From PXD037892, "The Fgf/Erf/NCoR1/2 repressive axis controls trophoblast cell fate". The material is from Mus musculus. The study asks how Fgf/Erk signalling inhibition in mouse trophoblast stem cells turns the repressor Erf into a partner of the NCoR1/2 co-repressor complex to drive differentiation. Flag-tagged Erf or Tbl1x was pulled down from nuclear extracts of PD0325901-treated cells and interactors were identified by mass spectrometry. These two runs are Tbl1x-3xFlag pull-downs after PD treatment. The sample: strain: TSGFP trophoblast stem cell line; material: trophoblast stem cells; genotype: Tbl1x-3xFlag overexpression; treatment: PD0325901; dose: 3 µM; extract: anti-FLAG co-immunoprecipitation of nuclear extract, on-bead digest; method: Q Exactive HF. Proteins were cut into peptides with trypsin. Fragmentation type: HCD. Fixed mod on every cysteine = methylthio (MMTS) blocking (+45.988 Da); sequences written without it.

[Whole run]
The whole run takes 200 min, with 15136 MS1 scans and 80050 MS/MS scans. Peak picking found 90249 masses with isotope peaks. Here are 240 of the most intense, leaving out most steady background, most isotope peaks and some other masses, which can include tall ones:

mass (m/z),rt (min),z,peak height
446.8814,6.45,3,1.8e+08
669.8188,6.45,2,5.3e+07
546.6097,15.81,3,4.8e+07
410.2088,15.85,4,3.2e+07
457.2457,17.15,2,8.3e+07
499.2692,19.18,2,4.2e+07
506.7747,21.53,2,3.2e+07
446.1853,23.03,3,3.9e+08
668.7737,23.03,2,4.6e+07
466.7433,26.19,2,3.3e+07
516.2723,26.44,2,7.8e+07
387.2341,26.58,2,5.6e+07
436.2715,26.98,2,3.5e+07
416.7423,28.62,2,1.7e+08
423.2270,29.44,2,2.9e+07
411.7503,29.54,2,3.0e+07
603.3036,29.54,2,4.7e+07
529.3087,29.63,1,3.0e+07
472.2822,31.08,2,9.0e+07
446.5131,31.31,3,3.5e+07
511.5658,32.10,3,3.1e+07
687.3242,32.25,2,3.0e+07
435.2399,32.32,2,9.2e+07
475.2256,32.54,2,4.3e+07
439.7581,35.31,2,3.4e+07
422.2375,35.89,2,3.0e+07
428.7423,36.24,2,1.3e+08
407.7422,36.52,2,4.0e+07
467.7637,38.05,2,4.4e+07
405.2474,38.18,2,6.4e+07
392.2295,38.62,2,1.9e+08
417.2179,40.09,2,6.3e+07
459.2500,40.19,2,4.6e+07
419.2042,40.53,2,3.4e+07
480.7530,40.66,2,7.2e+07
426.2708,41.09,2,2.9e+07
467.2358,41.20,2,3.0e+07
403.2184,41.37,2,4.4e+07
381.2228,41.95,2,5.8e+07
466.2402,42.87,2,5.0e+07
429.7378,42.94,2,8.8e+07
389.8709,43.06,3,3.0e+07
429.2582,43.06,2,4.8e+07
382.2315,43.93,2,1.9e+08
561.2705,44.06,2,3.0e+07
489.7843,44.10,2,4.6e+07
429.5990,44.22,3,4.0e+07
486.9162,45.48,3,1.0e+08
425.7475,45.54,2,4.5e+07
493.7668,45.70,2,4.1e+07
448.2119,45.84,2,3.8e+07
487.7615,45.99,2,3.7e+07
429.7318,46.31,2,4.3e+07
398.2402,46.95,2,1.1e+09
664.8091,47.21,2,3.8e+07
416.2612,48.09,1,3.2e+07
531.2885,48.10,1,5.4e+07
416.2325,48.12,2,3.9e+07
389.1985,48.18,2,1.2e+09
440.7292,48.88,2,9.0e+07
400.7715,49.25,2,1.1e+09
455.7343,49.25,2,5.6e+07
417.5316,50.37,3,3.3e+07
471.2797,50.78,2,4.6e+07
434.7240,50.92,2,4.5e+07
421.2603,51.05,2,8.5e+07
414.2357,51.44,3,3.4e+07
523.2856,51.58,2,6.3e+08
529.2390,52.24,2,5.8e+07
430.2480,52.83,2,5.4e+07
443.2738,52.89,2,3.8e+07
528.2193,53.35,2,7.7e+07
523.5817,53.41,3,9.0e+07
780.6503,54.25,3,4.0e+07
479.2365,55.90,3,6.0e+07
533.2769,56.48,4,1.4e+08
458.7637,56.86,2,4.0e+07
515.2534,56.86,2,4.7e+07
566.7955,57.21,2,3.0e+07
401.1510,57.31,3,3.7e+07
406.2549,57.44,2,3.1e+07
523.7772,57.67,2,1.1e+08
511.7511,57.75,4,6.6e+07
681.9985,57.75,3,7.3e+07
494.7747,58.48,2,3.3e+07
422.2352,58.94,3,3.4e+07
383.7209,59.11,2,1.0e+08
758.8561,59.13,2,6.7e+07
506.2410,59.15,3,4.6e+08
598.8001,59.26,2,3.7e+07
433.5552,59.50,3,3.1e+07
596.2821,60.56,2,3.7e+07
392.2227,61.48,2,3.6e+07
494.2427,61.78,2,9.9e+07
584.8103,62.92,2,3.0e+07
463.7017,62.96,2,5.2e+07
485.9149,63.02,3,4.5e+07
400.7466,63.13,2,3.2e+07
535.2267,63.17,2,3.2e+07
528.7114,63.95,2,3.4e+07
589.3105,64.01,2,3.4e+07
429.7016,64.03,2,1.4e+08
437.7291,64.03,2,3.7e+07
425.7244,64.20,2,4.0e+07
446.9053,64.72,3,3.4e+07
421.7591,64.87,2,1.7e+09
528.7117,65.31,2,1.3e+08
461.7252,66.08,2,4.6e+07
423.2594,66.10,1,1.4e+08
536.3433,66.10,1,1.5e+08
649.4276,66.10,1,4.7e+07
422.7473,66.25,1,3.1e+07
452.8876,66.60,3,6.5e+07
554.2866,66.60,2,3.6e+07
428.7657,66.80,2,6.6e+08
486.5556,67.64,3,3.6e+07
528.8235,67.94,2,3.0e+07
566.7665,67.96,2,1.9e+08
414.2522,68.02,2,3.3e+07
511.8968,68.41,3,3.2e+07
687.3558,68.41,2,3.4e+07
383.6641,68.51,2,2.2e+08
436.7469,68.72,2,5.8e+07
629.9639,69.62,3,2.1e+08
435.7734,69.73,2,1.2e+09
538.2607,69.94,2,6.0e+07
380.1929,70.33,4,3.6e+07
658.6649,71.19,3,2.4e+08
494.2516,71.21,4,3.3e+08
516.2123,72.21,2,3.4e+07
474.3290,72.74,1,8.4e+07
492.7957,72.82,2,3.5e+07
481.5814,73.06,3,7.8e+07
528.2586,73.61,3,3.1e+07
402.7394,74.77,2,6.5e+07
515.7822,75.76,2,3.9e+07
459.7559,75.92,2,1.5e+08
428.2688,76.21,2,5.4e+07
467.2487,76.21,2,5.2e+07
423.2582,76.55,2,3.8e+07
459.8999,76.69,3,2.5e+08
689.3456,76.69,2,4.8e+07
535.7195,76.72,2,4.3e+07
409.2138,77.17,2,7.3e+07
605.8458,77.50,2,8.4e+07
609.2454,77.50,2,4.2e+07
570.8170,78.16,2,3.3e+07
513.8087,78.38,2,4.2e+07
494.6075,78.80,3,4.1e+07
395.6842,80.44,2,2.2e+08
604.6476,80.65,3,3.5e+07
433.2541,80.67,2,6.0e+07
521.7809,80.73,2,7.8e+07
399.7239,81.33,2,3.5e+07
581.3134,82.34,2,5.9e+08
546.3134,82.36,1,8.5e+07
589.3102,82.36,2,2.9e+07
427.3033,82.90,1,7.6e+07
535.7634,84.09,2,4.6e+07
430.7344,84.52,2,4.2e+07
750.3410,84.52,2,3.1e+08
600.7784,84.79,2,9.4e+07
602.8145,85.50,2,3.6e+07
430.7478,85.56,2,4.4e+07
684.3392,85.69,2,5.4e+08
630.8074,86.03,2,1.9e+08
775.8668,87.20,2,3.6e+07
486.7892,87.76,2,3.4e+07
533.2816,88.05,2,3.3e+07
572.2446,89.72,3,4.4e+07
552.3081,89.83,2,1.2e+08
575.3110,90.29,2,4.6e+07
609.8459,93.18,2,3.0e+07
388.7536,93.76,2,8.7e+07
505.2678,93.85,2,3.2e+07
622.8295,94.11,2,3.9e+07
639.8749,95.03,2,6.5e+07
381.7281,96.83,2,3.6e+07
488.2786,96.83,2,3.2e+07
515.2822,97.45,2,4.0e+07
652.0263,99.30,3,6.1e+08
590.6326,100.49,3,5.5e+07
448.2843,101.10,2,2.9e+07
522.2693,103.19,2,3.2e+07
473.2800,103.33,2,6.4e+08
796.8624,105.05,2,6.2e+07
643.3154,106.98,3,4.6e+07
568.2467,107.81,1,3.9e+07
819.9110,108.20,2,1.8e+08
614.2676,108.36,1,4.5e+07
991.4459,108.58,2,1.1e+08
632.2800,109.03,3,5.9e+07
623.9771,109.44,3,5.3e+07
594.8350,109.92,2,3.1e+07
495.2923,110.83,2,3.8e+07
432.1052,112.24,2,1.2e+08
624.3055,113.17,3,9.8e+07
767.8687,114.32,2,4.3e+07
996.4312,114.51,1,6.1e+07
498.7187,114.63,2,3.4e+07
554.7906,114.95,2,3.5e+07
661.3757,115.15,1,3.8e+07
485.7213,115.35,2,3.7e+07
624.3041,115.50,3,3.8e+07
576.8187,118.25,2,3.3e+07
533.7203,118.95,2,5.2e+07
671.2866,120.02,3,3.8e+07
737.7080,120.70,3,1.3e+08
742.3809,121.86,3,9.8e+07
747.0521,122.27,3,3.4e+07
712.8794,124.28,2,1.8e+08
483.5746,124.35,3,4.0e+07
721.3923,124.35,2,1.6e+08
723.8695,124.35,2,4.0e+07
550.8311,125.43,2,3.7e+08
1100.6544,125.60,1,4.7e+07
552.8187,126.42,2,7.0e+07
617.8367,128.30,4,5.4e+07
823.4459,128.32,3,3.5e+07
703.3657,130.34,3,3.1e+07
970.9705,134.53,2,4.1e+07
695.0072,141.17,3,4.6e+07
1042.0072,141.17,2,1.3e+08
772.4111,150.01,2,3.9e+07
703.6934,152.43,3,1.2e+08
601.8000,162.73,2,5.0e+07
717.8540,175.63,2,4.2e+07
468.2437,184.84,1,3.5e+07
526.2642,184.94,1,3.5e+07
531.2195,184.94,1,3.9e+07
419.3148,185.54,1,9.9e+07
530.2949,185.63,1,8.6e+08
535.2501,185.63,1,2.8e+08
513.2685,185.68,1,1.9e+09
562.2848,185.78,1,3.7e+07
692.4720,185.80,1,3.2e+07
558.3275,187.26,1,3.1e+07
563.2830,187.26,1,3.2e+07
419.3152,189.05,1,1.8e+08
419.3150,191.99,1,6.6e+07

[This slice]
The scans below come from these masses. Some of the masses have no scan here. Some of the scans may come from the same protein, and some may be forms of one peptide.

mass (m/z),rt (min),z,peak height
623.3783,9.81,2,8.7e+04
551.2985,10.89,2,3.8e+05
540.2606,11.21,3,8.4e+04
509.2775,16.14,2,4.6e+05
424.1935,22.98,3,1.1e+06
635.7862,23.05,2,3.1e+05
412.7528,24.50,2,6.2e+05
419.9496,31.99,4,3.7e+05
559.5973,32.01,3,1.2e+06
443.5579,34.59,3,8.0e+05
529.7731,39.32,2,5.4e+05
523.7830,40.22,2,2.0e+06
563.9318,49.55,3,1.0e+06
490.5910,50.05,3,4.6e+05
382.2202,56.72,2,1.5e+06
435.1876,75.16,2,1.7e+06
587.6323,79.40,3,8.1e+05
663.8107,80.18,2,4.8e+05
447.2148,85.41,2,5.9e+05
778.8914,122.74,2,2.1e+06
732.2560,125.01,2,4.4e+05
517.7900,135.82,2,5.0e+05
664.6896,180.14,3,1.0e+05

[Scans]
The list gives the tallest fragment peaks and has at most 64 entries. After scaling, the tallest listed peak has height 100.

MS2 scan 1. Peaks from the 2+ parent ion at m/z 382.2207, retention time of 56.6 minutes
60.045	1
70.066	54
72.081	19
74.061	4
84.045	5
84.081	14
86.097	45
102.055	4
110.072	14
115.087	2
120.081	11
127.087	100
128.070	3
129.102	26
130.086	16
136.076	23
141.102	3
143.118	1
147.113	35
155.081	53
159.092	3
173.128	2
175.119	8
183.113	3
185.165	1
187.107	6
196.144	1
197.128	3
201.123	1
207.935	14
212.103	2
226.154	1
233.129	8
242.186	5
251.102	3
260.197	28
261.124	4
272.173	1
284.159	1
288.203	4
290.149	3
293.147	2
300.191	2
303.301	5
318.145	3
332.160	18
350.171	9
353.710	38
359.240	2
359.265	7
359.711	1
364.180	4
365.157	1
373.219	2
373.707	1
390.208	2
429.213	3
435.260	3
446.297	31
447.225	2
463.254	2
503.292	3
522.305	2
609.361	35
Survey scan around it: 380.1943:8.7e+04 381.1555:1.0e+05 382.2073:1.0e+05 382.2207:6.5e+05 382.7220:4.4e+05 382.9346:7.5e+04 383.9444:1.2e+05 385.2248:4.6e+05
Best candidate: GPYSVLK
Confidence in the match: 0.99
Protein: BEN domain-containing protein 4 (Bend4, P86174)
Ion assignments:
60.045	1	imm. S
70.066	54	imm. P
72.081	19	imm. V
74.061	4	n/a
84.045	5	n/a
84.081	14	imm. K-17
86.097	45	imm. L/I
102.055	4	n/a
110.072	14	n/a
115.087	2	n/a
120.081	11	n/a
127.087	100	a2
128.070	3	n/a
129.102	26	y1-18
130.086	16	y1-17
136.076	23	imm. Y
141.102	3	n/a
143.118	1	n/a
147.113	35	y1
155.081	53	b2
159.092	3	n/a
173.128	2	n/a
175.119	8	n/a
183.113	3	n/a
185.165	1	n/a
187.107	6	internal SV
196.144	1	n/a
197.128	3	n/a
201.123	1	n/a
207.935	14	n/a
212.103	2	n/a
226.154	1	n/a
233.129	8	internal PY-28
242.186	5	y2-18
251.102	3	internal YS
260.197	28	y2
261.124	4	internal PY
272.173	1	n/a
284.159	1	n/a
288.203	4	n/a
290.149	3	a3
293.147	2	n/a
300.191	2	internal SVL
303.301	5	n/a
318.145	3	b3
332.160	18	internal YSV-18
350.171	9	internal YSV
353.710	38	y6^2
359.240	2	n/a
359.265	7	y3
359.711	1	n/a
364.180	4	n/a
365.157	1	n/a
373.219	2	precursor-18^2
373.707	1	precursor-17^2
390.208	2	n/a
429.213	3	n/a
435.260	3	n/a
446.297	31	y4
447.225	2	internal PYSV
463.254	2	internal YSVL
503.292	3	n/a
522.305	2	n/a
609.361	35	y5

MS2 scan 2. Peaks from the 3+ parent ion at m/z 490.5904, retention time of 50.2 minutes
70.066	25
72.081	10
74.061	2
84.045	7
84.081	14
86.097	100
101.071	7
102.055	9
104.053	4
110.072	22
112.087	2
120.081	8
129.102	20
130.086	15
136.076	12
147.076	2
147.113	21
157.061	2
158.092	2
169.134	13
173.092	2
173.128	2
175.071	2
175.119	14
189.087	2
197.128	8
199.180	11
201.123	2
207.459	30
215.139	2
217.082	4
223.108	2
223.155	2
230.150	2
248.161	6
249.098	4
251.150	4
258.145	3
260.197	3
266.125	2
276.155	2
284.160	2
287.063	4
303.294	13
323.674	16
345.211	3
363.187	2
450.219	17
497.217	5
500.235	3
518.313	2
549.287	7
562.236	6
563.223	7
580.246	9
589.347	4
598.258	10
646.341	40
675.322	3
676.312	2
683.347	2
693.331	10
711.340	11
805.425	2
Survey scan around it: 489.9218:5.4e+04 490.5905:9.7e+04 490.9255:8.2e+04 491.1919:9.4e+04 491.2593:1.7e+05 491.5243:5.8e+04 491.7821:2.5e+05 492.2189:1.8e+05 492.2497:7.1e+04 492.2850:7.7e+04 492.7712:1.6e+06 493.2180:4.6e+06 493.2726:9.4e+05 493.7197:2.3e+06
Best candidate: QHSSGTLLPVSSEK
Confidence in the match: 0.99
Protein: Exocyst complex component 1 (Exoc1, Q8R3S6)
Ion assignments:
70.066	25	imm. P
72.081	10	imm. V
74.061	2	y1^2
84.045	7	imm. E-18
84.081	14	imm. K-17
86.097	100	imm. L/I
101.071	7	a1
102.055	9	imm. E
104.053	4	n/a
110.072	22	imm. H
112.087	2	n/a
120.081	8	n/a
129.102	20	y1-18
130.086	15	y1-17
136.076	12	n/a
147.076	2	internal SS-28
147.113	21	y1
157.061	2	internal SS-18
158.092	2	n/a
169.134	13	internal PV-28
173.092	2	y3-18^2
173.128	2	n/a
175.071	2	internal SS
175.119	14	n/a
189.087	2	internal SE-28
197.128	8	internal PV
199.180	11	n/a
201.123	2	n/a
207.459	30	n/a
215.139	2	internal TL
217.082	4	internal SE
223.108	2	n/a
223.155	2	n/a
230.150	2	n/a
248.161	6	n/a
249.098	4	b2-17
251.150	4	n/a
258.145	3	y2-18
260.197	3	n/a
266.125	2	b2
276.155	2	y2
284.160	2	internal PVS
287.063	4	n/a
303.294	13	n/a
323.674	16	y6^2
345.211	3	n/a
363.187	2	y3
450.219	17	y4
497.217	5	n/a
500.235	3	internal PVSSE
518.313	2	n/a
549.287	7	y5
562.236	6	n/a
563.223	7	n/a
580.246	9	b6-18
589.347	4	n/a
598.258	10	b6
646.341	40	y6
675.322	3	n/a
676.312	2	n/a
683.347	2	a7
693.331	10	b7-18
711.340	11	b7
805.425	2	n/a

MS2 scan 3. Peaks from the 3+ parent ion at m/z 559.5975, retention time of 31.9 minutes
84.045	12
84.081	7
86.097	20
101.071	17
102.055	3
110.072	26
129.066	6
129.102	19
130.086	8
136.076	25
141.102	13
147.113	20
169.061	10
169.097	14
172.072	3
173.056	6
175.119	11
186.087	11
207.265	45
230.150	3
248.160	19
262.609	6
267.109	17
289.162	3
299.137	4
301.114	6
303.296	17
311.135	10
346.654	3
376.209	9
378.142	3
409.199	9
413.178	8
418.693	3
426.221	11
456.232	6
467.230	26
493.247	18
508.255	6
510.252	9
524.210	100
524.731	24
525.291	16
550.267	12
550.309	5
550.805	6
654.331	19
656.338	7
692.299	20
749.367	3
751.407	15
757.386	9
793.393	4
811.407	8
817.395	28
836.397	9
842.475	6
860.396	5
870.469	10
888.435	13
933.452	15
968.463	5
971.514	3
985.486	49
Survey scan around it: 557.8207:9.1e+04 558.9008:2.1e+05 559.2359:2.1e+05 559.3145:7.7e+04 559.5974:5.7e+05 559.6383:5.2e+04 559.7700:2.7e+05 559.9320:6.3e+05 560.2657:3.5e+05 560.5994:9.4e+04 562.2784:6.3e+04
Best candidate: HEEQPAPAYEVHNR
Confidence in the match: 0.99
Protein: Tight junction protein 1 (Tjp1, P39447)
Ion assignments:
84.045	12	imm. E-18
84.081	7	n/a
86.097	20	n/a
101.071	17	imm. Q
102.055	3	imm. E
110.072	26	imm. H
129.066	6	n/a
129.102	19	n/a
130.086	8	n/a
136.076	25	imm. Y
141.102	13	internal PA-28
147.113	20	n/a
169.061	10	n/a
169.097	14	internal PA
172.072	3	n/a
173.056	6	n/a
175.119	11	y1
186.087	11	n/a
207.265	45	n/a
230.150	3	n/a
248.160	19	n/a
262.609	6	b4^2
267.109	17	b2
289.162	3	y2
299.137	4	n/a
301.114	6	n/a
303.296	17	n/a
311.135	10	b5^2
346.654	3	b6^2
376.209	9	n/a
378.142	3	b3-18
409.199	9	y6^2
413.178	8	n/a
418.693	3	n/a
426.221	11	y3
456.232	6	n/a
467.230	26	n/a
493.247	18	y8^2
508.255	6	n/a
510.252	9	n/a
524.210	100	b4
524.731	24	n/a
525.291	16	y4
550.267	12	n/a
550.309	5	n/a
550.805	6	n/a
654.331	19	y5
656.338	7	n/a
692.299	20	b6
749.367	3	n/a
751.407	15	n/a
757.386	9	n/a
793.393	4	n/a
811.407	8	n/a
817.395	28	y6
836.397	9	n/a
842.475	6	n/a
860.396	5	b8
870.469	10	n/a
888.435	13	y7
933.452	15	n/a
968.463	5	y8-17
971.514	3	n/a
985.486	49	y8

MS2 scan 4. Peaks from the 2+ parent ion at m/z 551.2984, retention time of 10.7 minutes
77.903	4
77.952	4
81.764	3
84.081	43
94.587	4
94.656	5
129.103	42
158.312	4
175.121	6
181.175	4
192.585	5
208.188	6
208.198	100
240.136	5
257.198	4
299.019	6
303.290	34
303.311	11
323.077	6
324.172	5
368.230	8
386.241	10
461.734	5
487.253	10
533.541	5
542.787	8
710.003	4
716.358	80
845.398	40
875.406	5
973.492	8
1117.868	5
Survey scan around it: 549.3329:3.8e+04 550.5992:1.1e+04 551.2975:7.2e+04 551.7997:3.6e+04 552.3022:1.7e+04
Best candidate: KKEPSVEER
Confidence in the match: 0.95
Protein: Hepatoma-derived growth factor-related protein 2 (Hdgfl2, Q3UMU9)
Ion assignments:
77.903	4	n/a
77.952	4	n/a
81.764	3	n/a
84.081	43	imm. K-17
94.587	4	n/a
94.656	5	n/a
129.103	42	n/a
158.312	4	n/a
175.121	6	y1
181.175	4	n/a
192.585	5	n/a
208.188	6	n/a
208.198	100	n/a
240.136	5	n/a
257.198	4	b2
299.019	6	n/a
303.290	34	n/a
303.311	11	n/a
323.077	6	n/a
324.172	5	n/a
368.230	8	b3-18
386.241	10	b3
461.734	5	n/a
487.253	10	y8^2
533.541	5	n/a
542.787	8	precursor-17^2
710.003	4	n/a
716.358	80	y6
845.398	40	y7
875.406	5	n/a
973.492	8	y8
1117.868	5	n/a

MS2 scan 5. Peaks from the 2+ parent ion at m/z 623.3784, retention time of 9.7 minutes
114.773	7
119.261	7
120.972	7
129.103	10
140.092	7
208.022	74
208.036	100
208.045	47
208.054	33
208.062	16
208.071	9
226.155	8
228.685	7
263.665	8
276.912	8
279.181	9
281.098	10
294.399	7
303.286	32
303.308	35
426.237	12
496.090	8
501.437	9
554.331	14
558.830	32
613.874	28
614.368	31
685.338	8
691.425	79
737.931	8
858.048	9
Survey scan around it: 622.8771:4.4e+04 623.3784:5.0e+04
Best candidate: KPAEKPPPKPR picked at isotope +1
Confidence in the match: 0.75
Could also be: other (confidence 0.25)
Protein: Hepatoma-derived growth factor-related protein 2 (Hdgfl2, Q3UMU9), if the peptide is right
Ion assignments:
114.773	7	n/a
119.261	7	n/a
120.972	7	n/a
129.103	10	n/a
140.092	7	n/a
208.022	74	n/a
208.036	100	n/a
208.045	47	n/a
208.054	33	n/a
208.062	16	n/a
208.071	9	n/a
226.155	8	b2
228.685	7	n/a
263.665	8	n/a
276.912	8	n/a
279.181	9	b3-18
281.098	10	n/a
294.399	7	n/a
303.286	32	n/a
303.308	35	n/a
426.237	12	b4
496.090	8	n/a
501.437	9	n/a
554.331	14	b5
558.830	32	y10^2
613.874	28	precursor-18^2
614.368	31	precursor-17^2
685.338	8	n/a
691.425	79	y6
737.931	8	n/a
858.048	9	n/a

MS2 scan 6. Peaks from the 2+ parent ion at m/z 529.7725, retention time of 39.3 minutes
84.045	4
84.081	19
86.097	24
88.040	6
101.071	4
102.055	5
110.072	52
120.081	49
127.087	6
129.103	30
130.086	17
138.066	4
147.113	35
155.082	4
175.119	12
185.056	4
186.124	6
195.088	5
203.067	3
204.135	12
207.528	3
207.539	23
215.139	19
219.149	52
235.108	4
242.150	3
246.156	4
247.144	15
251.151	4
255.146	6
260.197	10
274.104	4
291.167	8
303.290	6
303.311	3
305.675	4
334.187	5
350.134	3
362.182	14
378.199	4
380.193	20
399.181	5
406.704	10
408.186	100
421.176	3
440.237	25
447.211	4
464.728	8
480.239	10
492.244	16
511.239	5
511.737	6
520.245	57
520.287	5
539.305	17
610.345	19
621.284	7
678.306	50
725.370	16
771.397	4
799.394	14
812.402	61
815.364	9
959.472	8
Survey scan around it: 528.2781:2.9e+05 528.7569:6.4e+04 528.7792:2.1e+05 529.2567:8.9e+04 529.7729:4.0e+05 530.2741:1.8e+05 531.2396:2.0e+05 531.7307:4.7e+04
Best candidate: VFSDAVGHAR
Confidence in the match: 0.99
Protein: BEN domain-containing protein 4 (Bend4, P86174)
Ion assignments:
84.045	4	n/a
84.081	19	n/a
86.097	24	n/a
88.040	6	imm. D
101.071	4	n/a
102.055	5	n/a
110.072	52	imm. H
120.081	49	imm. F
127.087	6	n/a
129.103	30	n/a
130.086	17	n/a
138.066	4	n/a
147.113	35	n/a
155.082	4	n/a
175.119	12	y1
185.056	4	internal SD-18
186.124	6	n/a
195.088	5	internal GH
203.067	3	internal SD
204.135	12	n/a
207.528	3	n/a
207.539	23	n/a
215.139	19	n/a
219.149	52	a2
235.108	4	internal FS
242.150	3	n/a
246.156	4	y2
247.144	15	b2
251.151	4	n/a
255.146	6	n/a
260.197	10	n/a
274.104	4	internal SDA
291.167	8	n/a
303.290	6	n/a
303.311	3	n/a
305.675	4	y6^2
334.187	5	n/a
350.134	3	internal FSD
362.182	14	n/a
378.199	4	n/a
380.193	20	n/a
399.181	5	n/a
406.704	10	y8^2
408.186	100	n/a
421.176	3	internal FSDA
440.237	25	y4
447.211	4	n/a
464.728	8	n/a
480.239	10	y9^2
492.244	16	a5
511.239	5	n/a
511.737	6	n/a
520.245	57	b5
520.287	5	n/a
539.305	17	y5
610.345	19	y6
621.284	7	n/a
678.306	50	n/a
725.370	16	y7
771.397	4	n/a
799.394	14	n/a
812.402	61	y8
815.364	9	n/a
959.472	8	y9

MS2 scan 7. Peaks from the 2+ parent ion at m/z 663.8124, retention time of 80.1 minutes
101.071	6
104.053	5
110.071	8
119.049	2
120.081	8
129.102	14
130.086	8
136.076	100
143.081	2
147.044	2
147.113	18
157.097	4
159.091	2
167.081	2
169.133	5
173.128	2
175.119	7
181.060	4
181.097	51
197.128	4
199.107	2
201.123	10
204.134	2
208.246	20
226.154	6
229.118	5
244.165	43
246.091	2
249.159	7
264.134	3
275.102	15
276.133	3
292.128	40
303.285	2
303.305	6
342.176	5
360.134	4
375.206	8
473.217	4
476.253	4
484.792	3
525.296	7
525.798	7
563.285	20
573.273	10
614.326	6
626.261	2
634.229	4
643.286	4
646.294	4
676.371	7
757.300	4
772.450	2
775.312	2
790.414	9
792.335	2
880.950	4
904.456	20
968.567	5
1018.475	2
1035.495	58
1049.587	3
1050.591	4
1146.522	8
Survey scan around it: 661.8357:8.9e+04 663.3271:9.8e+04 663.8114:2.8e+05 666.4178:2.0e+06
Best candidate: YQMNNISTMPK
Confidence in the match: 0.99
Protein: Tight junction protein 1 (Tjp1, P39447)
Ion assignments:
101.071	6	imm. Q
104.053	5	imm. M
110.071	8	n/a
119.049	2	n/a
120.081	8	n/a
129.102	14	y1-18
130.086	8	y1-17
136.076	100	imm. Y
143.081	2	n/a
147.044	2	n/a
147.113	18	y1
157.097	4	n/a
159.091	2	n/a
167.081	2	n/a
169.133	5	n/a
173.128	2	internal IS-28
175.119	7	n/a
181.060	4	n/a
181.097	51	n/a
197.128	4	n/a
199.107	2	n/a
201.123	10	internal IS
204.134	2	n/a
208.246	20	n/a
226.154	6	y2-18
229.118	5	n/a
244.165	43	y2
246.091	2	internal MN
249.159	7	n/a
264.134	3	a2
275.102	15	b2-17
276.133	3	n/a
292.128	40	b2
303.285	2	n/a
303.305	6	n/a
342.176	5	internal NNI
360.134	4	internal MNN
375.206	8	y3
473.217	4	internal MNNI
476.253	4	y4
484.792	3	n/a
525.296	7	n/a
525.798	7	n/a
563.285	20	y5
573.273	10	y10-18^2
614.326	6	n/a
626.261	2	n/a
634.229	4	b5-17
643.286	4	n/a
646.294	4	n/a
676.371	7	y6
757.300	4	n/a
772.450	2	n/a
775.312	2	n/a
790.414	9	y7
792.335	2	n/a
880.950	4	n/a
904.456	20	y8
968.567	5	n/a
1018.475	2	y9-17
1035.495	58	y9
1049.587	3	n/a
1050.591	4	n/a
1146.522	8	y10-17

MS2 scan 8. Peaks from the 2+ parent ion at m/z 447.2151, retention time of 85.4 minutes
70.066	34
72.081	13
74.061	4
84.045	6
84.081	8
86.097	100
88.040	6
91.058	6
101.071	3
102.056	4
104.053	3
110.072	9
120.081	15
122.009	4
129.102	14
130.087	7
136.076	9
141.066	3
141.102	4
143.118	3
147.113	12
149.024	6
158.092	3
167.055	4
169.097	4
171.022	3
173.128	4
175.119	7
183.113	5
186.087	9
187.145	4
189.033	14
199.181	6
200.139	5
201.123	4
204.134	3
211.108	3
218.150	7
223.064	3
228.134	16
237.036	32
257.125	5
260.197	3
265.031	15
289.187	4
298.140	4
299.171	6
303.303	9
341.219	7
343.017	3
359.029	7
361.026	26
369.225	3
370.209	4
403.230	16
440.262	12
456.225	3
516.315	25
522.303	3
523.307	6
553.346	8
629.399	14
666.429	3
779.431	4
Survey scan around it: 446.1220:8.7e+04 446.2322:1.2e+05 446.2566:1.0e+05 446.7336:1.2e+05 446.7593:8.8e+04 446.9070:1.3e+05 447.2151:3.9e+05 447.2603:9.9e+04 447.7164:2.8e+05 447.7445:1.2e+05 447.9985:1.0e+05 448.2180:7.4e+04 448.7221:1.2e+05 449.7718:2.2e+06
Best candidate: DCLINAAK
Confidence in the match: 0.99
Protein: T-complex protein 1 subunit alpha (Tcp1, P11983)
Ion assignments:
70.066	34	n/a
72.081	13	n/a
74.061	4	n/a
84.045	6	n/a
84.081	8	imm. K-17
86.097	100	imm. L/I
88.040	6	a1
91.058	6	n/a
101.071	3	n/a
102.056	4	n/a
104.053	3	n/a
110.072	9	n/a
120.081	15	n/a
122.009	4	n/a
129.102	14	y1-18
130.087	7	y1-17
136.076	9	n/a
141.066	3	n/a
141.102	4	n/a
143.118	3	n/a
147.113	12	y1
149.024	6	n/a
158.092	3	internal NA-28
167.055	4	n/a
169.097	4	n/a
171.022	3	n/a
173.128	4	n/a
175.119	7	n/a
183.113	5	n/a
186.087	9	internal NA
187.145	4	n/a
189.033	14	n/a
199.181	6	n/a
200.139	5	y2-18
201.123	4	y2-17
204.134	3	n/a
211.108	3	n/a
218.150	7	y2
223.064	3	n/a
228.134	16	n/a
237.036	32	a2
257.125	5	internal NAA
260.197	3	n/a
265.031	15	b2
289.187	4	y3
298.140	4	n/a
299.171	6	internal INA
303.303	9	n/a
341.219	7	n/a
343.017	3	n/a
359.029	7	n/a
361.026	26	n/a
369.225	3	n/a
370.209	4	internal INAA
403.230	16	y4
440.262	12	n/a
456.225	3	n/a
516.315	25	y5
522.303	3	n/a
523.307	6	n/a
553.346	8	n/a
629.399	14	y6
666.429	3	n/a
779.431	4	n/a
Looks chimeric with: INLIAPPR [z=2] - y1 175.119, b2 228.134, b3 341.219, y3 369.225, y4 440.262, y5 553.346, y6 666.429

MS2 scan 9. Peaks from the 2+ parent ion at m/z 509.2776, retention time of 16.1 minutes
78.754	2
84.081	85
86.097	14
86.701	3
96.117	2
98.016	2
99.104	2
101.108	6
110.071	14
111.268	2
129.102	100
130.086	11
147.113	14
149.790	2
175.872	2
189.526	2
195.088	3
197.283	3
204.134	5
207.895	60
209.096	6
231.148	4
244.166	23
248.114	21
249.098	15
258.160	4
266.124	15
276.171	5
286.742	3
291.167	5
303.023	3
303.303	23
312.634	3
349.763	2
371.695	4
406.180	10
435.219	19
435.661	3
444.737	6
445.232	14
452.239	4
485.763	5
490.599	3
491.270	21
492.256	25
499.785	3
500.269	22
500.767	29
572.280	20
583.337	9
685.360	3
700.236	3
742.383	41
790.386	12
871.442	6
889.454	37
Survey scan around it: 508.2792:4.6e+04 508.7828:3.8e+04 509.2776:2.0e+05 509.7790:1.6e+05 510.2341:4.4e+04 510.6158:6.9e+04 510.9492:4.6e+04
Best candidate: KFGLHGSSGK
Confidence in the match: 0.99
Protein: a variant or close relative of Exocyst complex component 1 (Exoc1, Q8R3S6)
Ion assignments:
78.754	2	n/a
84.081	85	imm. K-17
86.097	14	imm. L/I
86.701	3	n/a
96.117	2	n/a
98.016	2	n/a
99.104	2	n/a
101.108	6	a1
110.071	14	imm. H
111.268	2	n/a
129.102	100	y1-18
130.086	11	y1-17
147.113	14	y1
149.790	2	n/a
175.872	2	n/a
189.526	2	n/a
195.088	3	n/a
197.283	3	n/a
204.134	5	y2
207.895	60	n/a
209.096	6	n/a
231.148	4	n/a
244.166	23	n/a
248.114	21	n/a
249.098	15	n/a
258.160	4	b2-18
266.124	15	n/a
276.171	5	b2
286.742	3	n/a
291.167	5	y3
303.023	3	n/a
303.303	23	n/a
312.634	3	n/a
349.763	2	n/a
371.695	4	y8^2
406.180	10	n/a
435.219	19	y5
435.661	3	n/a
444.737	6	n/a
445.232	14	y9^2
452.239	4	n/a
485.763	5	n/a
490.599	3	n/a
491.270	21	n/a
492.256	25	n/a
499.785	3	n/a
500.269	22	precursor-18^2
500.767	29	precursor-17^2
572.280	20	y6
583.337	9	b5
685.360	3	y7
700.236	3	n/a
742.383	41	y8
790.386	12	n/a
871.442	6	b9
889.454	37	y9

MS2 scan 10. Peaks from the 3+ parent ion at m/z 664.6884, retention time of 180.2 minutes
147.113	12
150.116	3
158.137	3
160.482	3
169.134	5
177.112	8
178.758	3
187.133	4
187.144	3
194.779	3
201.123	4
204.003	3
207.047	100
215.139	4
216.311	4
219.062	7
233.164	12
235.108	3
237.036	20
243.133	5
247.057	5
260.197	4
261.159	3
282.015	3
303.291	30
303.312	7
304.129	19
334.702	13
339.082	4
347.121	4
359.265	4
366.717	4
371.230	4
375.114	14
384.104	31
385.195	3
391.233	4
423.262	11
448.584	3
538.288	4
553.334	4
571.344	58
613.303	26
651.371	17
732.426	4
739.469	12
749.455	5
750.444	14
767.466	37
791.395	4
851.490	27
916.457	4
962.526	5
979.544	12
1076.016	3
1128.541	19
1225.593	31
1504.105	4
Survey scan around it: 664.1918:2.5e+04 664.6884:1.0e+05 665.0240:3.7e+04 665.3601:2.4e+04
Best candidate: KLESIPVPCQTVLDYLK
Confidence in the match: 0.99
Protein: BEN domain-containing protein 4 (Bend4, P86174)
Ion assignments:
147.113	12	y1
150.116	3	n/a
158.137	3	n/a
160.482	3	n/a
169.134	5	n/a
177.112	8	b3-18^2
178.758	3	n/a
187.133	4	n/a
187.144	3	n/a
194.779	3	n/a
201.123	4	internal SI
204.003	3	n/a
207.047	100	n/a
215.139	4	internal LE-28
216.311	4	n/a
219.062	7	internal PC-28
233.164	12	n/a
235.108	3	n/a
237.036	20	n/a
243.133	5	internal LE
247.057	5	internal PC
260.197	4	y2
261.159	3	n/a
282.015	3	n/a
303.291	30	n/a
303.312	7	n/a
304.129	19	n/a
334.702	13	b6^2
339.082	4	n/a
347.121	4	n/a
359.265	4	n/a
366.717	4	y6-18^2
371.230	4	b3
375.114	14	internal PCQ
384.104	31	n/a
385.195	3	n/a
391.233	4	n/a
423.262	11	y3
448.584	3	n/a
538.288	4	y4
553.334	4	b5-18
571.344	58	b5
613.303	26	y10^2
651.371	17	y5
732.426	4	y6-18
739.469	12	a7
749.455	5	b7-18
750.444	14	y6
767.466	37	b7
791.395	4	n/a
851.490	27	y7
916.457	4	n/a
962.526	5	y8-17
979.544	12	y8
1076.016	3	n/a
1128.541	19	y9
1225.593	31	y10
1504.105	4	n/a

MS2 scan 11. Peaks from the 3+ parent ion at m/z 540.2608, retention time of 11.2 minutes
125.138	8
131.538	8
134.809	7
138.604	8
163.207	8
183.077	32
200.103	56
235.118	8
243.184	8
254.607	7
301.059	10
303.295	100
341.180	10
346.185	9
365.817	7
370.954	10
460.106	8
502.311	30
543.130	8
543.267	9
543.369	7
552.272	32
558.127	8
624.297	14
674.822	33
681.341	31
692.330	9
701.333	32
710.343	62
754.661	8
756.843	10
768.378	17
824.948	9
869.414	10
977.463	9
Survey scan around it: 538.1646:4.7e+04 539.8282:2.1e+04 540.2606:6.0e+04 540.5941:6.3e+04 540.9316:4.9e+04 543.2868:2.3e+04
Best candidate: no reliable match

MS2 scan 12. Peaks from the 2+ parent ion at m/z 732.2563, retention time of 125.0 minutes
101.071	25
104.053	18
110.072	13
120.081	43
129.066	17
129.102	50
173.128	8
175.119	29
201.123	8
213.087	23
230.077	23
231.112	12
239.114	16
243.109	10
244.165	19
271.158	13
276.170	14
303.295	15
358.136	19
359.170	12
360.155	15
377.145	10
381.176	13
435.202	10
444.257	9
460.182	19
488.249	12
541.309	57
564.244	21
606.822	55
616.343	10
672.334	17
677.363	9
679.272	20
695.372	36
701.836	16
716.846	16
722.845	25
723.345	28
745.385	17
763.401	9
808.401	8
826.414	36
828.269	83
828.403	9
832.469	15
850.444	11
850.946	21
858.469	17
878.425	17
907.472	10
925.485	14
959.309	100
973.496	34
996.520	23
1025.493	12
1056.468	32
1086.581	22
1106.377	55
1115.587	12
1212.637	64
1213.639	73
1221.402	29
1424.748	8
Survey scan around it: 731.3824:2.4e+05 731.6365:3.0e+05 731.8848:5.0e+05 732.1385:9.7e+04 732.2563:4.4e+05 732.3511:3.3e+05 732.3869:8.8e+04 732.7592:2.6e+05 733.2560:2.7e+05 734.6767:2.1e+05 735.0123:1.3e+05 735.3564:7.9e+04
Best candidate: GANDFMCDEMER
Confidence in the match: 0.99
Protein: T-complex protein 1 subunit alpha (Tcp1, P11983)
Ion assignments:
101.071	25	a2
104.053	18	imm. M
110.072	13	n/a
120.081	43	imm. F
129.066	17	b2
129.102	50	n/a
173.128	8	n/a
175.119	29	y1
201.123	8	n/a
213.087	23	n/a
230.077	23	n/a
231.112	12	n/a
239.114	16	n/a
243.109	10	b3
244.165	19	n/a
271.158	13	n/a
276.170	14	n/a
303.295	15	n/a
358.136	19	b4
359.170	12	n/a
360.155	15	n/a
377.145	10	internal NDF
381.176	13	n/a
435.202	10	y3
444.257	9	n/a
460.182	19	n/a
488.249	12	n/a
541.309	57	n/a
564.244	21	y4
606.822	55	n/a
616.343	10	n/a
672.334	17	n/a
677.363	9	n/a
679.272	20	y5
695.372	36	n/a
701.836	16	n/a
716.846	16	n/a
722.845	25	n/a
723.345	28	n/a
745.385	17	n/a
763.401	9	n/a
808.401	8	n/a
826.414	36	n/a
828.269	83	y6
828.403	9	n/a
832.469	15	n/a
850.444	11	n/a
850.946	21	n/a
858.469	17	n/a
878.425	17	n/a
907.472	10	n/a
925.485	14	n/a
959.309	100	y7
973.496	34	n/a
996.520	23	n/a
1025.493	12	n/a
1056.468	32	n/a
1086.581	22	n/a
1106.377	55	y8
1115.587	12	n/a
1212.637	64	n/a
1213.639	73	n/a
1221.402	29	y9
1424.748	8	n/a

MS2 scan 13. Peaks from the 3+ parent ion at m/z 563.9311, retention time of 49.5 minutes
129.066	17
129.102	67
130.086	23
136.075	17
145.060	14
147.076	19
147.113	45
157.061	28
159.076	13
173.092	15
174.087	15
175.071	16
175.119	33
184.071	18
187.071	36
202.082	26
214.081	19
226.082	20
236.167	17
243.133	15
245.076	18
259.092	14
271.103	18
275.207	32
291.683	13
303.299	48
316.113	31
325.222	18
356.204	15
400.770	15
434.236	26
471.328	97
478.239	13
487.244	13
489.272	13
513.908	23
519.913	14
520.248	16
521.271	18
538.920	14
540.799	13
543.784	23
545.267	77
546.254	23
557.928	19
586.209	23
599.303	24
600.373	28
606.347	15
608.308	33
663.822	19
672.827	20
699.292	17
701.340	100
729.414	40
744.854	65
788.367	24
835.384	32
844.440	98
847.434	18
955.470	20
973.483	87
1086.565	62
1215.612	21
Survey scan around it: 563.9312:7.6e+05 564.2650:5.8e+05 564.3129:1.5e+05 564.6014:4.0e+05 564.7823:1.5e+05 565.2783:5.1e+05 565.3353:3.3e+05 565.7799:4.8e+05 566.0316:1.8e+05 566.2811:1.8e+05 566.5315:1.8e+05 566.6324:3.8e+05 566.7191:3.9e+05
Best candidate: GGSSGEELEDEEPVKK
Confidence in the match: 0.99
Protein: Hepatoma-derived growth factor-related protein 2 (Hdgfl2, Q3UMU9)
Ion assignments:
129.066	17	n/a
129.102	67	y1-18
130.086	23	y1-17
136.075	17	n/a
145.060	14	internal GS
147.076	19	internal SS-28
147.113	45	y1
157.061	28	internal SS-18
159.076	13	internal GE-28
173.092	15	n/a
174.087	15	a3
175.071	16	internal SS
175.119	33	n/a
184.071	18	b3-18
187.071	36	internal GE
202.082	26	b3
214.081	19	n/a
226.082	20	n/a
236.167	17	y4^2
243.133	15	internal EL
245.076	18	internal ED
259.092	14	internal EE
271.103	18	b4-18
275.207	32	y2
291.683	13	y5-18^2
303.299	48	n/a
316.113	31	internal GEE
325.222	18	internal PVK
356.204	15	y6-18^2
400.770	15	n/a
434.236	26	n/a
471.328	97	y4
478.239	13	y8-18^2
487.244	13	y8^2
489.272	13	n/a
513.908	23	n/a
519.913	14	n/a
520.248	16	n/a
521.271	18	n/a
538.920	14	n/a
540.799	13	n/a
543.784	23	y9^2
545.267	77	n/a
546.254	23	n/a
557.928	19	precursor-18^3
586.209	23	b7-18
599.303	24	y10-18^2
600.373	28	y5
606.347	15	n/a
608.308	33	y10^2
663.822	19	y11-18^2
672.827	20	y11^2
699.292	17	b8-18
701.340	100	y12^2
729.414	40	y6
744.854	65	y13^2
788.367	24	y14^2
835.384	32	n/a
844.440	98	y7
847.434	18	n/a
955.470	20	y8-18
973.483	87	y8
1086.565	62	y9
1215.612	21	y10

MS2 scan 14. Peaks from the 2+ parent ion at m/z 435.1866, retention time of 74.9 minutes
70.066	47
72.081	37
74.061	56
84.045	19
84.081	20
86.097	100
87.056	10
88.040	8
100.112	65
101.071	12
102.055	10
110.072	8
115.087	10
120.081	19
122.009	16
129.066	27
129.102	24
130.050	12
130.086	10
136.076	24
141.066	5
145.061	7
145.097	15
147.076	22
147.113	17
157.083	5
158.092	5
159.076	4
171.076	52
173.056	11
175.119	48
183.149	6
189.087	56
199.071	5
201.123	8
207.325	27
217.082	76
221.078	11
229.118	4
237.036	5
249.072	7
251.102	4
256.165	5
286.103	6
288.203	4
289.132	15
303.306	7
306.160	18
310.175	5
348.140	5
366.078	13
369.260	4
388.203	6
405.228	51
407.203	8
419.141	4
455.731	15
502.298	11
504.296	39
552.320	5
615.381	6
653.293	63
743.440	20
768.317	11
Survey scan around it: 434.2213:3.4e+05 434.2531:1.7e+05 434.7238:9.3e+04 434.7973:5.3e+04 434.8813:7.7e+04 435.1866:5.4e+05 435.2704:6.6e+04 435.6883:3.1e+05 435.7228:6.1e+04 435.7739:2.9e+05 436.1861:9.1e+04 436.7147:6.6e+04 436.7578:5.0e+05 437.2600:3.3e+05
Best candidate: TDCVVMR
Confidence in the match: 0.99
Protein: Heterogeneous nuclear ribonucleoprotein A1 (Hnrnpa1, P49312) (or a close relative)
Ion assignments:
70.066	47	n/a
72.081	37	imm. V
74.061	56	a1
84.045	19	n/a
84.081	20	n/a
86.097	100	n/a
87.056	10	n/a
88.040	8	imm. D
100.112	65	n/a
101.071	12	n/a
102.055	10	n/a
110.072	8	n/a
115.087	10	n/a
120.081	19	n/a
122.009	16	n/a
129.066	27	n/a
129.102	24	n/a
130.050	12	n/a
130.086	10	n/a
136.076	24	n/a
141.066	5	n/a
145.061	7	n/a
145.097	15	n/a
147.076	22	n/a
147.113	17	n/a
157.083	5	n/a
158.092	5	y1-17
159.076	4	n/a
171.076	52	n/a
173.056	11	n/a
175.119	48	y1
183.149	6	n/a
189.087	56	a2
199.071	5	b2-18
201.123	8	n/a
207.325	27	n/a
217.082	76	b2
221.078	11	n/a
229.118	4	n/a
237.036	5	n/a
249.072	7	n/a
251.102	4	n/a
256.165	5	n/a
286.103	6	n/a
288.203	4	n/a
289.132	15	y2-17
303.306	7	n/a
306.160	18	y2
310.175	5	n/a
348.140	5	internal CVV
366.078	13	b3
369.260	4	n/a
388.203	6	y3-17
405.228	51	y3
407.203	8	n/a
419.141	4	n/a
455.731	15	n/a
502.298	11	n/a
504.296	39	y4
552.320	5	n/a
615.381	6	n/a
653.293	63	y5
743.440	20	n/a
768.317	11	y6

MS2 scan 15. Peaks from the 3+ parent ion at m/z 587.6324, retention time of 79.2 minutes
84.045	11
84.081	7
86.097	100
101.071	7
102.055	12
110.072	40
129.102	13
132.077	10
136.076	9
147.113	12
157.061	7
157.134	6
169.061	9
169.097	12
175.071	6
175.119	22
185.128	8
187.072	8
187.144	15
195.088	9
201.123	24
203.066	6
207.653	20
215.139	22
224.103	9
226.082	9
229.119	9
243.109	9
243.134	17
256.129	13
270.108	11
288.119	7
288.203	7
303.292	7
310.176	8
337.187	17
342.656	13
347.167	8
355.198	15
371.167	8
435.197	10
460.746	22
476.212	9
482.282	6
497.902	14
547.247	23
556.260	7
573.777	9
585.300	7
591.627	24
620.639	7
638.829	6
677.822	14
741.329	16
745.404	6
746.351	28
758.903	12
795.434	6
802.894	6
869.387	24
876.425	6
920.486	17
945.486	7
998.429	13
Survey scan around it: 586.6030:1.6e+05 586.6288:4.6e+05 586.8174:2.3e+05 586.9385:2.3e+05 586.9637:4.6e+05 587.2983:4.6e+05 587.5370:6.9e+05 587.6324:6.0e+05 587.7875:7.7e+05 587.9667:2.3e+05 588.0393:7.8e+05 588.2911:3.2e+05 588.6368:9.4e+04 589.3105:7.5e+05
Best candidate: NQELIQDPFGHHVAR
Confidence in the match: 0.90
Protein: Nucleolar protein 9 (Nop9, Q8BMC4)
Ion assignments:
84.045	11	imm. E-18
84.081	7	n/a
86.097	100	imm. L/I
101.071	7	imm. Q
102.055	12	imm. E
110.072	40	imm. H
129.102	13	n/a
132.077	10	n/a
136.076	9	n/a
147.113	12	n/a
157.061	7	n/a
157.134	6	n/a
169.061	9	n/a
169.097	12	n/a
175.071	6	n/a
175.119	22	y1
185.128	8	n/a
187.072	8	n/a
187.144	15	n/a
195.088	9	n/a
201.123	24	n/a
203.066	6	n/a
207.653	20	n/a
215.139	22	n/a
224.103	9	n/a
226.082	9	b2-17
229.119	9	n/a
243.109	9	b2
243.134	17	n/a
256.129	13	n/a
270.108	11	n/a
288.119	7	n/a
288.203	7	n/a
303.292	7	n/a
310.176	8	y5^2
337.187	17	n/a
342.656	13	n/a
347.167	8	n/a
355.198	15	n/a
371.167	8	n/a
435.197	10	n/a
460.746	22	y8^2
476.212	9	n/a
482.282	6	y4
497.902	14	n/a
547.247	23	n/a
556.260	7	n/a
573.777	9	y10-17^2
585.300	7	n/a
591.627	24	n/a
620.639	7	n/a
638.829	6	y11^2
677.822	14	n/a
741.329	16	n/a
745.404	6	n/a
746.351	28	n/a
758.903	12	n/a
795.434	6	n/a
802.894	6	n/a
869.387	24	n/a
876.425	6	n/a
920.486	17	y8
945.486	7	n/a
998.429	13	n/a

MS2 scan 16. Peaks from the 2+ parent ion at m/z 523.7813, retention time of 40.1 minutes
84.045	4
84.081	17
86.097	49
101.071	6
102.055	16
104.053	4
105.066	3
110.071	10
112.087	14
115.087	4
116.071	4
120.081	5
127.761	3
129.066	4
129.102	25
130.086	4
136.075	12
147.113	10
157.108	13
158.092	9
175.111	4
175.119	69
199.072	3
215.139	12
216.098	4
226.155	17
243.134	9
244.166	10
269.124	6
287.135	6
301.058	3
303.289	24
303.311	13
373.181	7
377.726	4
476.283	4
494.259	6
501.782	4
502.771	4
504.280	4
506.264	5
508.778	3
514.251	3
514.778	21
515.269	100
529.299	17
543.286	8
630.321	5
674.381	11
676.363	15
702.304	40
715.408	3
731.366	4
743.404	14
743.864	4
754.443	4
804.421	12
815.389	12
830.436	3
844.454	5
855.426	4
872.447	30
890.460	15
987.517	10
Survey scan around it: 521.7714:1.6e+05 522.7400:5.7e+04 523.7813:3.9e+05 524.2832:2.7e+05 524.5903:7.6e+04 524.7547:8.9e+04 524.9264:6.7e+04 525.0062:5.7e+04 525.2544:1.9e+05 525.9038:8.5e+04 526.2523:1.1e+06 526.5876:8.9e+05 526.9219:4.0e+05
Best candidate: RSEGLSLER
Confidence in the match: 0.99
Protein: Hepatoma-derived growth factor-related protein 2 (Hdgfl2, Q3UMU9)
Ion assignments:
84.045	4	imm. E-18
84.081	17	n/a
86.097	49	imm. L/I
101.071	6	n/a
102.055	16	imm. E
104.053	4	n/a
105.066	3	n/a
110.071	10	n/a
112.087	14	imm. R-17
115.087	4	n/a
116.071	4	n/a
120.081	5	n/a
127.761	3	n/a
129.066	4	n/a
129.102	25	n/a
130.086	4	n/a
136.075	12	n/a
147.113	10	n/a
157.108	13	y1-18
158.092	9	y1-17
175.111	4	n/a
175.119	69	y1
199.072	3	n/a
215.139	12	internal LE-28
216.098	4	n/a
226.155	17	n/a
243.134	9	internal LE
244.166	10	n/a
269.124	6	n/a
287.135	6	y2-17
301.058	3	n/a
303.289	24	n/a
303.311	13	n/a
373.181	7	b3
377.726	4	n/a
476.283	4	n/a
494.259	6	n/a
501.782	4	n/a
502.771	4	n/a
504.280	4	y4
506.264	5	n/a
508.778	3	n/a
514.251	3	n/a
514.778	21	precursor-18^2
515.269	100	precursor-17^2
529.299	17	n/a
543.286	8	b5
630.321	5	b6
674.381	11	y6
676.363	15	n/a
702.304	40	n/a
715.408	3	a7
731.366	4	n/a
743.404	14	b7
743.864	4	n/a
754.443	4	n/a
804.421	12	n/a
815.389	12	n/a
830.436	3	n/a
844.454	5	a8
855.426	4	b8-17
872.447	30	b8
890.460	15	y8
987.517	10	n/a

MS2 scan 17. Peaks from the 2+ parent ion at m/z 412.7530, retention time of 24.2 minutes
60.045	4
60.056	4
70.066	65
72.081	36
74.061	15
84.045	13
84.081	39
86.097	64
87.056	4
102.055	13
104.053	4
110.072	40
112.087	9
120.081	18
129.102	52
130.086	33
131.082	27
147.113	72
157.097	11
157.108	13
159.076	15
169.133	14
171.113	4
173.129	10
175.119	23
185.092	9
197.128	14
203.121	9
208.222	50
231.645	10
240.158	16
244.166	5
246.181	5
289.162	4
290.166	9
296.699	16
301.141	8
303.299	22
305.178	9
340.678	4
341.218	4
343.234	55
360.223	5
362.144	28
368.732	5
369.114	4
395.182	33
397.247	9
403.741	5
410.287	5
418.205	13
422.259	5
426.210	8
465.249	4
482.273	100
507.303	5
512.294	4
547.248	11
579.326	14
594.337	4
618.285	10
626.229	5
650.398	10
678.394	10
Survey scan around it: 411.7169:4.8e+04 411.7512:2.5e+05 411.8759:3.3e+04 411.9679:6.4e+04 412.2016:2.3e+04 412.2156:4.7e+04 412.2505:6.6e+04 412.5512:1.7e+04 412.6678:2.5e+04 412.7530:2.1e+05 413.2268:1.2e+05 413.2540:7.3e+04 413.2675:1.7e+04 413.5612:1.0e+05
Best candidate: RPLDPVK
Confidence in the match: 0.55
Could also be: other (confidence 0.45)
Protein: BEN domain-containing protein 4 (Bend4, P86174), if the peptide is right
Ion assignments:
60.045	4	n/a
60.056	4	n/a
70.066	65	imm. P
72.081	36	imm. V
74.061	15	n/a
84.045	13	n/a
84.081	39	imm. K-17
86.097	64	imm. L/I
87.056	4	n/a
102.055	13	n/a
104.053	4	n/a
110.072	40	n/a
112.087	9	imm. R-17
120.081	18	n/a
129.102	52	y1-18
130.086	33	y1-17
131.082	27	n/a
147.113	72	y1
157.097	11	n/a
157.108	13	n/a
159.076	15	n/a
169.133	14	internal PV-28
171.113	4	n/a
173.129	10	n/a
175.119	23	n/a
185.092	9	n/a
197.128	14	internal PV
203.121	9	n/a
208.222	50	n/a
231.645	10	n/a
240.158	16	n/a
244.166	5	n/a
246.181	5	y2
289.162	4	n/a
290.166	9	b5^2
296.699	16	n/a
301.141	8	n/a
303.299	22	n/a
305.178	9	n/a
340.678	4	n/a
341.218	4	n/a
343.234	55	y3
360.223	5	n/a
362.144	28	n/a
368.732	5	n/a
369.114	4	n/a
395.182	33	n/a
397.247	9	n/a
403.741	5	n/a
410.287	5	n/a
418.205	13	n/a
422.259	5	n/a
426.210	8	n/a
465.249	4	b4-17
482.273	100	b4
507.303	5	n/a
512.294	4	n/a
547.248	11	n/a
579.326	14	b5
594.337	4	n/a
618.285	10	n/a
626.229	5	n/a
650.398	10	a6
678.394	10	b6
Looks chimeric with: KAHGLLAEENR [z=3] - y1 175.119, y2 289.162, y3 418.205, b5 507.303, y4 547.248, y5 618.285

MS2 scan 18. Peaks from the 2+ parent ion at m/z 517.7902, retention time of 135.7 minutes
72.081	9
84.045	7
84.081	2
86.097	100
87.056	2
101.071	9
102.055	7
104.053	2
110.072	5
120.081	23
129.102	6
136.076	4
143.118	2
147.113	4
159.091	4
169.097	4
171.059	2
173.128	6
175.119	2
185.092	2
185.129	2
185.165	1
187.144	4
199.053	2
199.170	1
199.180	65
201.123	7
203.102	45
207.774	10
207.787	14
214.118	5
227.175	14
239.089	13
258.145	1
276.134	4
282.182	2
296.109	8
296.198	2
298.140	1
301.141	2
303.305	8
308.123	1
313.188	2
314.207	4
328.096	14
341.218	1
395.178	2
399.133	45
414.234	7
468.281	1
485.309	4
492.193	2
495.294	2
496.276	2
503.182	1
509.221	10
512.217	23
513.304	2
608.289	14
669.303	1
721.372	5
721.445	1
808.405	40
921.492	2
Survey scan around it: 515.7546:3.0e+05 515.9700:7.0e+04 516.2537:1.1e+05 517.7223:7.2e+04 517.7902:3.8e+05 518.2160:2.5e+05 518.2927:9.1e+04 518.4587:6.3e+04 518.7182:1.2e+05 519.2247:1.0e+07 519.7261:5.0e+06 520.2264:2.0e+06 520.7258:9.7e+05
Best candidate: LLSIVNVCK
Confidence in the match: 0.99
Protein: Exocyst complex component 1 (Exoc1, Q8R3S6)
Ion assignments:
72.081	9	imm. V
84.045	7	n/a
84.081	2	imm. K-17
86.097	100	imm. L/I
87.056	2	imm. N
101.071	9	n/a
102.055	7	n/a
104.053	2	n/a
110.072	5	n/a
120.081	23	n/a
129.102	6	y1-18
136.076	4	n/a
143.118	2	n/a
147.113	4	y1
159.091	4	n/a
169.097	4	n/a
171.059	2	n/a
173.128	6	internal LS-28
175.119	2	n/a
185.092	2	n/a
185.129	2	n/a
185.165	1	n/a
187.144	4	n/a
199.053	2	n/a
199.170	1	n/a
199.180	65	a2
201.123	7	internal LS
203.102	45	n/a
207.774	10	n/a
207.787	14	n/a
214.118	5	internal VN
227.175	14	b2
239.089	13	n/a
258.145	1	n/a
276.134	4	n/a
282.182	2	n/a
296.109	8	y2
296.198	2	b3-18
298.140	1	n/a
301.141	2	n/a
303.305	8	n/a
308.123	1	n/a
313.188	2	internal VNV
314.207	4	b3
328.096	14	n/a
341.218	1	n/a
395.178	2	y3
399.133	45	n/a
414.234	7	internal SIVN
468.281	1	n/a
485.309	4	n/a
492.193	2	y4-17
495.294	2	n/a
496.276	2	n/a
503.182	1	n/a
509.221	10	y4
512.217	23	n/a
513.304	2	n/a
608.289	14	y5
669.303	1	n/a
721.372	5	y6
721.445	1	n/a
808.405	40	y7
921.492	2	y8

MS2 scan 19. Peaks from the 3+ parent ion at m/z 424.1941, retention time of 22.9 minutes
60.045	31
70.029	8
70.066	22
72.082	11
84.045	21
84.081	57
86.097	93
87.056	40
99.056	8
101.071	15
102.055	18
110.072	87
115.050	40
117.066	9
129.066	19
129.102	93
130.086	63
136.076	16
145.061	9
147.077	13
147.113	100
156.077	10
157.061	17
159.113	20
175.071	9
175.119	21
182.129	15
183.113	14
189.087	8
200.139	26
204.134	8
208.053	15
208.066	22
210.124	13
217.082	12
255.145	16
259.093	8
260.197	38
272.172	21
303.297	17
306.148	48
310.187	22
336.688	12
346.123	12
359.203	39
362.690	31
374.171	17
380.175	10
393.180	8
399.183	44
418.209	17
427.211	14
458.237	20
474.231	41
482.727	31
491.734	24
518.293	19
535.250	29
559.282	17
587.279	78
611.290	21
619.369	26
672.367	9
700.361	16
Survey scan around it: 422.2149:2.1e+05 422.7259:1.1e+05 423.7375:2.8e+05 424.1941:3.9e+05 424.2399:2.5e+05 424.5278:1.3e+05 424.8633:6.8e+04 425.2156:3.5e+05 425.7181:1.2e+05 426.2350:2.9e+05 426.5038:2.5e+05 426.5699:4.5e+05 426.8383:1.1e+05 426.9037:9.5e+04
Best candidate: GGSSEELHDSPR
Confidence in the match: 0.99
Protein: Hepatoma-derived growth factor-related protein 2 (Hdgfl2, Q3UMU9)
Ion assignments:
60.045	31	imm. S
70.029	8	n/a
70.066	22	imm. P
72.082	11	n/a
84.045	21	imm. E-18
84.081	57	n/a
86.097	93	imm. L/I
87.056	40	a2
99.056	8	n/a
101.071	15	n/a
102.055	18	imm. E
110.072	87	imm. H
115.050	40	b2
117.066	9	internal GS-28
129.066	19	n/a
129.102	93	n/a
130.086	63	n/a
136.076	16	n/a
145.061	9	internal GS
147.077	13	internal SS-28
147.113	100	n/a
156.077	10	n/a
157.061	17	internal SS-18
159.113	20	n/a
175.071	9	internal SS
175.119	21	y1
182.129	15	n/a
183.113	14	n/a
189.087	8	internal SE-28
200.139	26	n/a
204.134	8	n/a
208.053	15	n/a
208.066	22	n/a
210.124	13	n/a
217.082	12	internal SE
255.145	16	y2-17
259.093	8	internal EE
260.197	38	n/a
272.172	21	y2
303.297	17	n/a
306.148	48	y5^2
310.187	22	n/a
336.688	12	n/a
346.123	12	internal SEE
359.203	39	y3
362.690	31	y6^2
374.171	17	n/a
380.175	10	n/a
393.180	8	n/a
399.183	44	n/a
418.209	17	y7-18^2
427.211	14	y7^2
458.237	20	n/a
474.231	41	y4
482.727	31	y8-18^2
491.734	24	y8^2
518.293	19	n/a
535.250	29	y9^2
559.282	17	n/a
587.279	78	n/a
611.290	21	y5
619.369	26	n/a
672.367	9	n/a
700.361	16	n/a

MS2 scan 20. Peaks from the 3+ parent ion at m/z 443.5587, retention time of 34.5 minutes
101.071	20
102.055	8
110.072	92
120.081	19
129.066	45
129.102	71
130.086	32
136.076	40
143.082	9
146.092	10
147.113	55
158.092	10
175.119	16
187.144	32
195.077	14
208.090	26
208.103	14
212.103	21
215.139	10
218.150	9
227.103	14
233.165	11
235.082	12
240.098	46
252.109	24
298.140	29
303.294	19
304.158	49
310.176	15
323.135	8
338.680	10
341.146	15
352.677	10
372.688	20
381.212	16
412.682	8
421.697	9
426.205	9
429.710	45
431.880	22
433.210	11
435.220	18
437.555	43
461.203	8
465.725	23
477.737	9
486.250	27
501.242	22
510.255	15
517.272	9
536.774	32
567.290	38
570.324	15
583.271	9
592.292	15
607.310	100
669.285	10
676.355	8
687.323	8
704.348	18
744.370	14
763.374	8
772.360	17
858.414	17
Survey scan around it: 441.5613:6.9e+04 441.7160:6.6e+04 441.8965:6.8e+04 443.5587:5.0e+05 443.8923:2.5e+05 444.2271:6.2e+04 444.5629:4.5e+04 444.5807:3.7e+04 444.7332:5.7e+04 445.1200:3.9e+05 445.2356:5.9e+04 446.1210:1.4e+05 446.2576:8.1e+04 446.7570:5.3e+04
Best candidate: QQTLNHPEAYK
Confidence in the match: 0.99
Protein: DBIRD complex subunit ZNF326 (Znf326, O88291)
Ion assignments:
101.071	20	a1
102.055	8	imm. E
110.072	92	imm. H
120.081	19	n/a
129.066	45	n/a
129.102	71	y1-18
130.086	32	y1-17
136.076	40	imm. Y
143.082	9	n/a
146.092	10	n/a
147.113	55	y1
158.092	10	n/a
175.119	16	n/a
187.144	32	internal TL-28
195.077	14	n/a
208.090	26	n/a
208.103	14	n/a
212.103	21	n/a
215.139	10	internal TL
218.150	9	n/a
227.103	14	internal PE
233.165	11	n/a
235.082	12	n/a
240.098	46	b2-17
252.109	24	internal NH
298.140	29	internal PEA
303.294	19	n/a
304.158	49	y5^2
310.176	15	y2
323.135	8	n/a
338.680	10	n/a
341.146	15	b3-17
352.677	10	b6-18^2
372.688	20	y6^2
381.212	16	y3
412.682	8	n/a
421.697	9	n/a
426.205	9	n/a
429.710	45	y7^2
431.880	22	n/a
433.210	11	n/a
435.220	18	n/a
437.555	43	precursor-18^3
461.203	8	internal PEAY
465.725	23	b8-18^2
477.737	9	y8-17^2
486.250	27	y8^2
501.242	22	b9-18^2
510.255	15	y4
517.272	9	n/a
536.774	32	y9^2
567.290	38	b5-18
570.324	15	n/a
583.271	9	b10-17^2
592.292	15	y10-17^2
607.310	100	y5
669.285	10	n/a
676.355	8	n/a
687.323	8	n/a
704.348	18	b6-18
744.370	14	y6
763.374	8	n/a
772.360	17	n/a
858.414	17	y7

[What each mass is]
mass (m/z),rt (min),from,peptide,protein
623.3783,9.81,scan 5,KPAEKPPPKPR picked at isotope +1 (uncertain),"Hdgfl2, if the peptide is right"
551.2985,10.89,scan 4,KKEPSVEER,Hdgfl2
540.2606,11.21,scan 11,no label,-
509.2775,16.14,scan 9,KFGLHGSSGK,a variant or close relative of Exoc1
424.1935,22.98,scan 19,GGSSEELHDSPR,Hdgfl2
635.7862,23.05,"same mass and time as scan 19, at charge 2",GGSSEELHDSPR,Hdgfl2
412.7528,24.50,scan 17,RPLDPVK (uncertain),"Bend4, if the peptide is right"
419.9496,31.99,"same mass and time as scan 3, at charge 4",HEEQPAPAYEVHNR,Tjp1
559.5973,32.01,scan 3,HEEQPAPAYEVHNR,Tjp1
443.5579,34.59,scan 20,QQTLNHPEAYK,Znf326
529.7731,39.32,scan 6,VFSDAVGHAR,Bend4
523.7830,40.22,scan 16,RSEGLSLER,Hdgfl2
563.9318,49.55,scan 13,GGSSGEELEDEEPVKK,Hdgfl2
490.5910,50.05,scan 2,QHSSGTLLPVSSEK,Exoc1
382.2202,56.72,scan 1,GPYSVLK,Bend4
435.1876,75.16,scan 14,TDCVVMR,Hnrnpa1 (or a close relative)
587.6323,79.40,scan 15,NQELIQDPFGHHVAR,Nop9
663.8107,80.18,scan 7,YQMNNISTMPK,Tjp1
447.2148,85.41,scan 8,DCLINAAK,Tcp1
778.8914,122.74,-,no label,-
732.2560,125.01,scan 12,GANDFMCDEMER,Tcp1
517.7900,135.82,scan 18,LLSIVNVCK,Exoc1
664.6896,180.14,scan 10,KLESIPVPCQTVLDYLK,Bend4

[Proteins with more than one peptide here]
- Scans 1, 6 and 10: 3 peptides of BEN domain-containing protein 4 (Bend4, P86174). These scans cover residues 22-28, 355-371 and 494-503 of its 541 residues. Scan 17 may belong here too.
- Scans 2, 9 and 18: 3 peptides of Exocyst complex component 1 (Exoc1, Q8R3S6) or of its close relatives.
- Scans 3 and 7: 2 peptides of Tight junction protein 1 (Tjp1, P39447). These scans cover residues 1156-1169 and 1599-1609 of its 1745 residues.
- Scans 4, 13, 16 and 19: 4 peptides of Hepatoma-derived growth factor-related protein 2 (Hdgfl2, Q3UMU9). These scans cover residues 364-379, 449-457, 462-470 and 626-637 of its 669 residues. Scan 5 may belong here too.
- Scans 8 and 12: 2 peptides of T-complex protein 1 subunit alpha (Tcp1, P11983). These scans cover residues 146-153 and 379-390 of its 556 residues.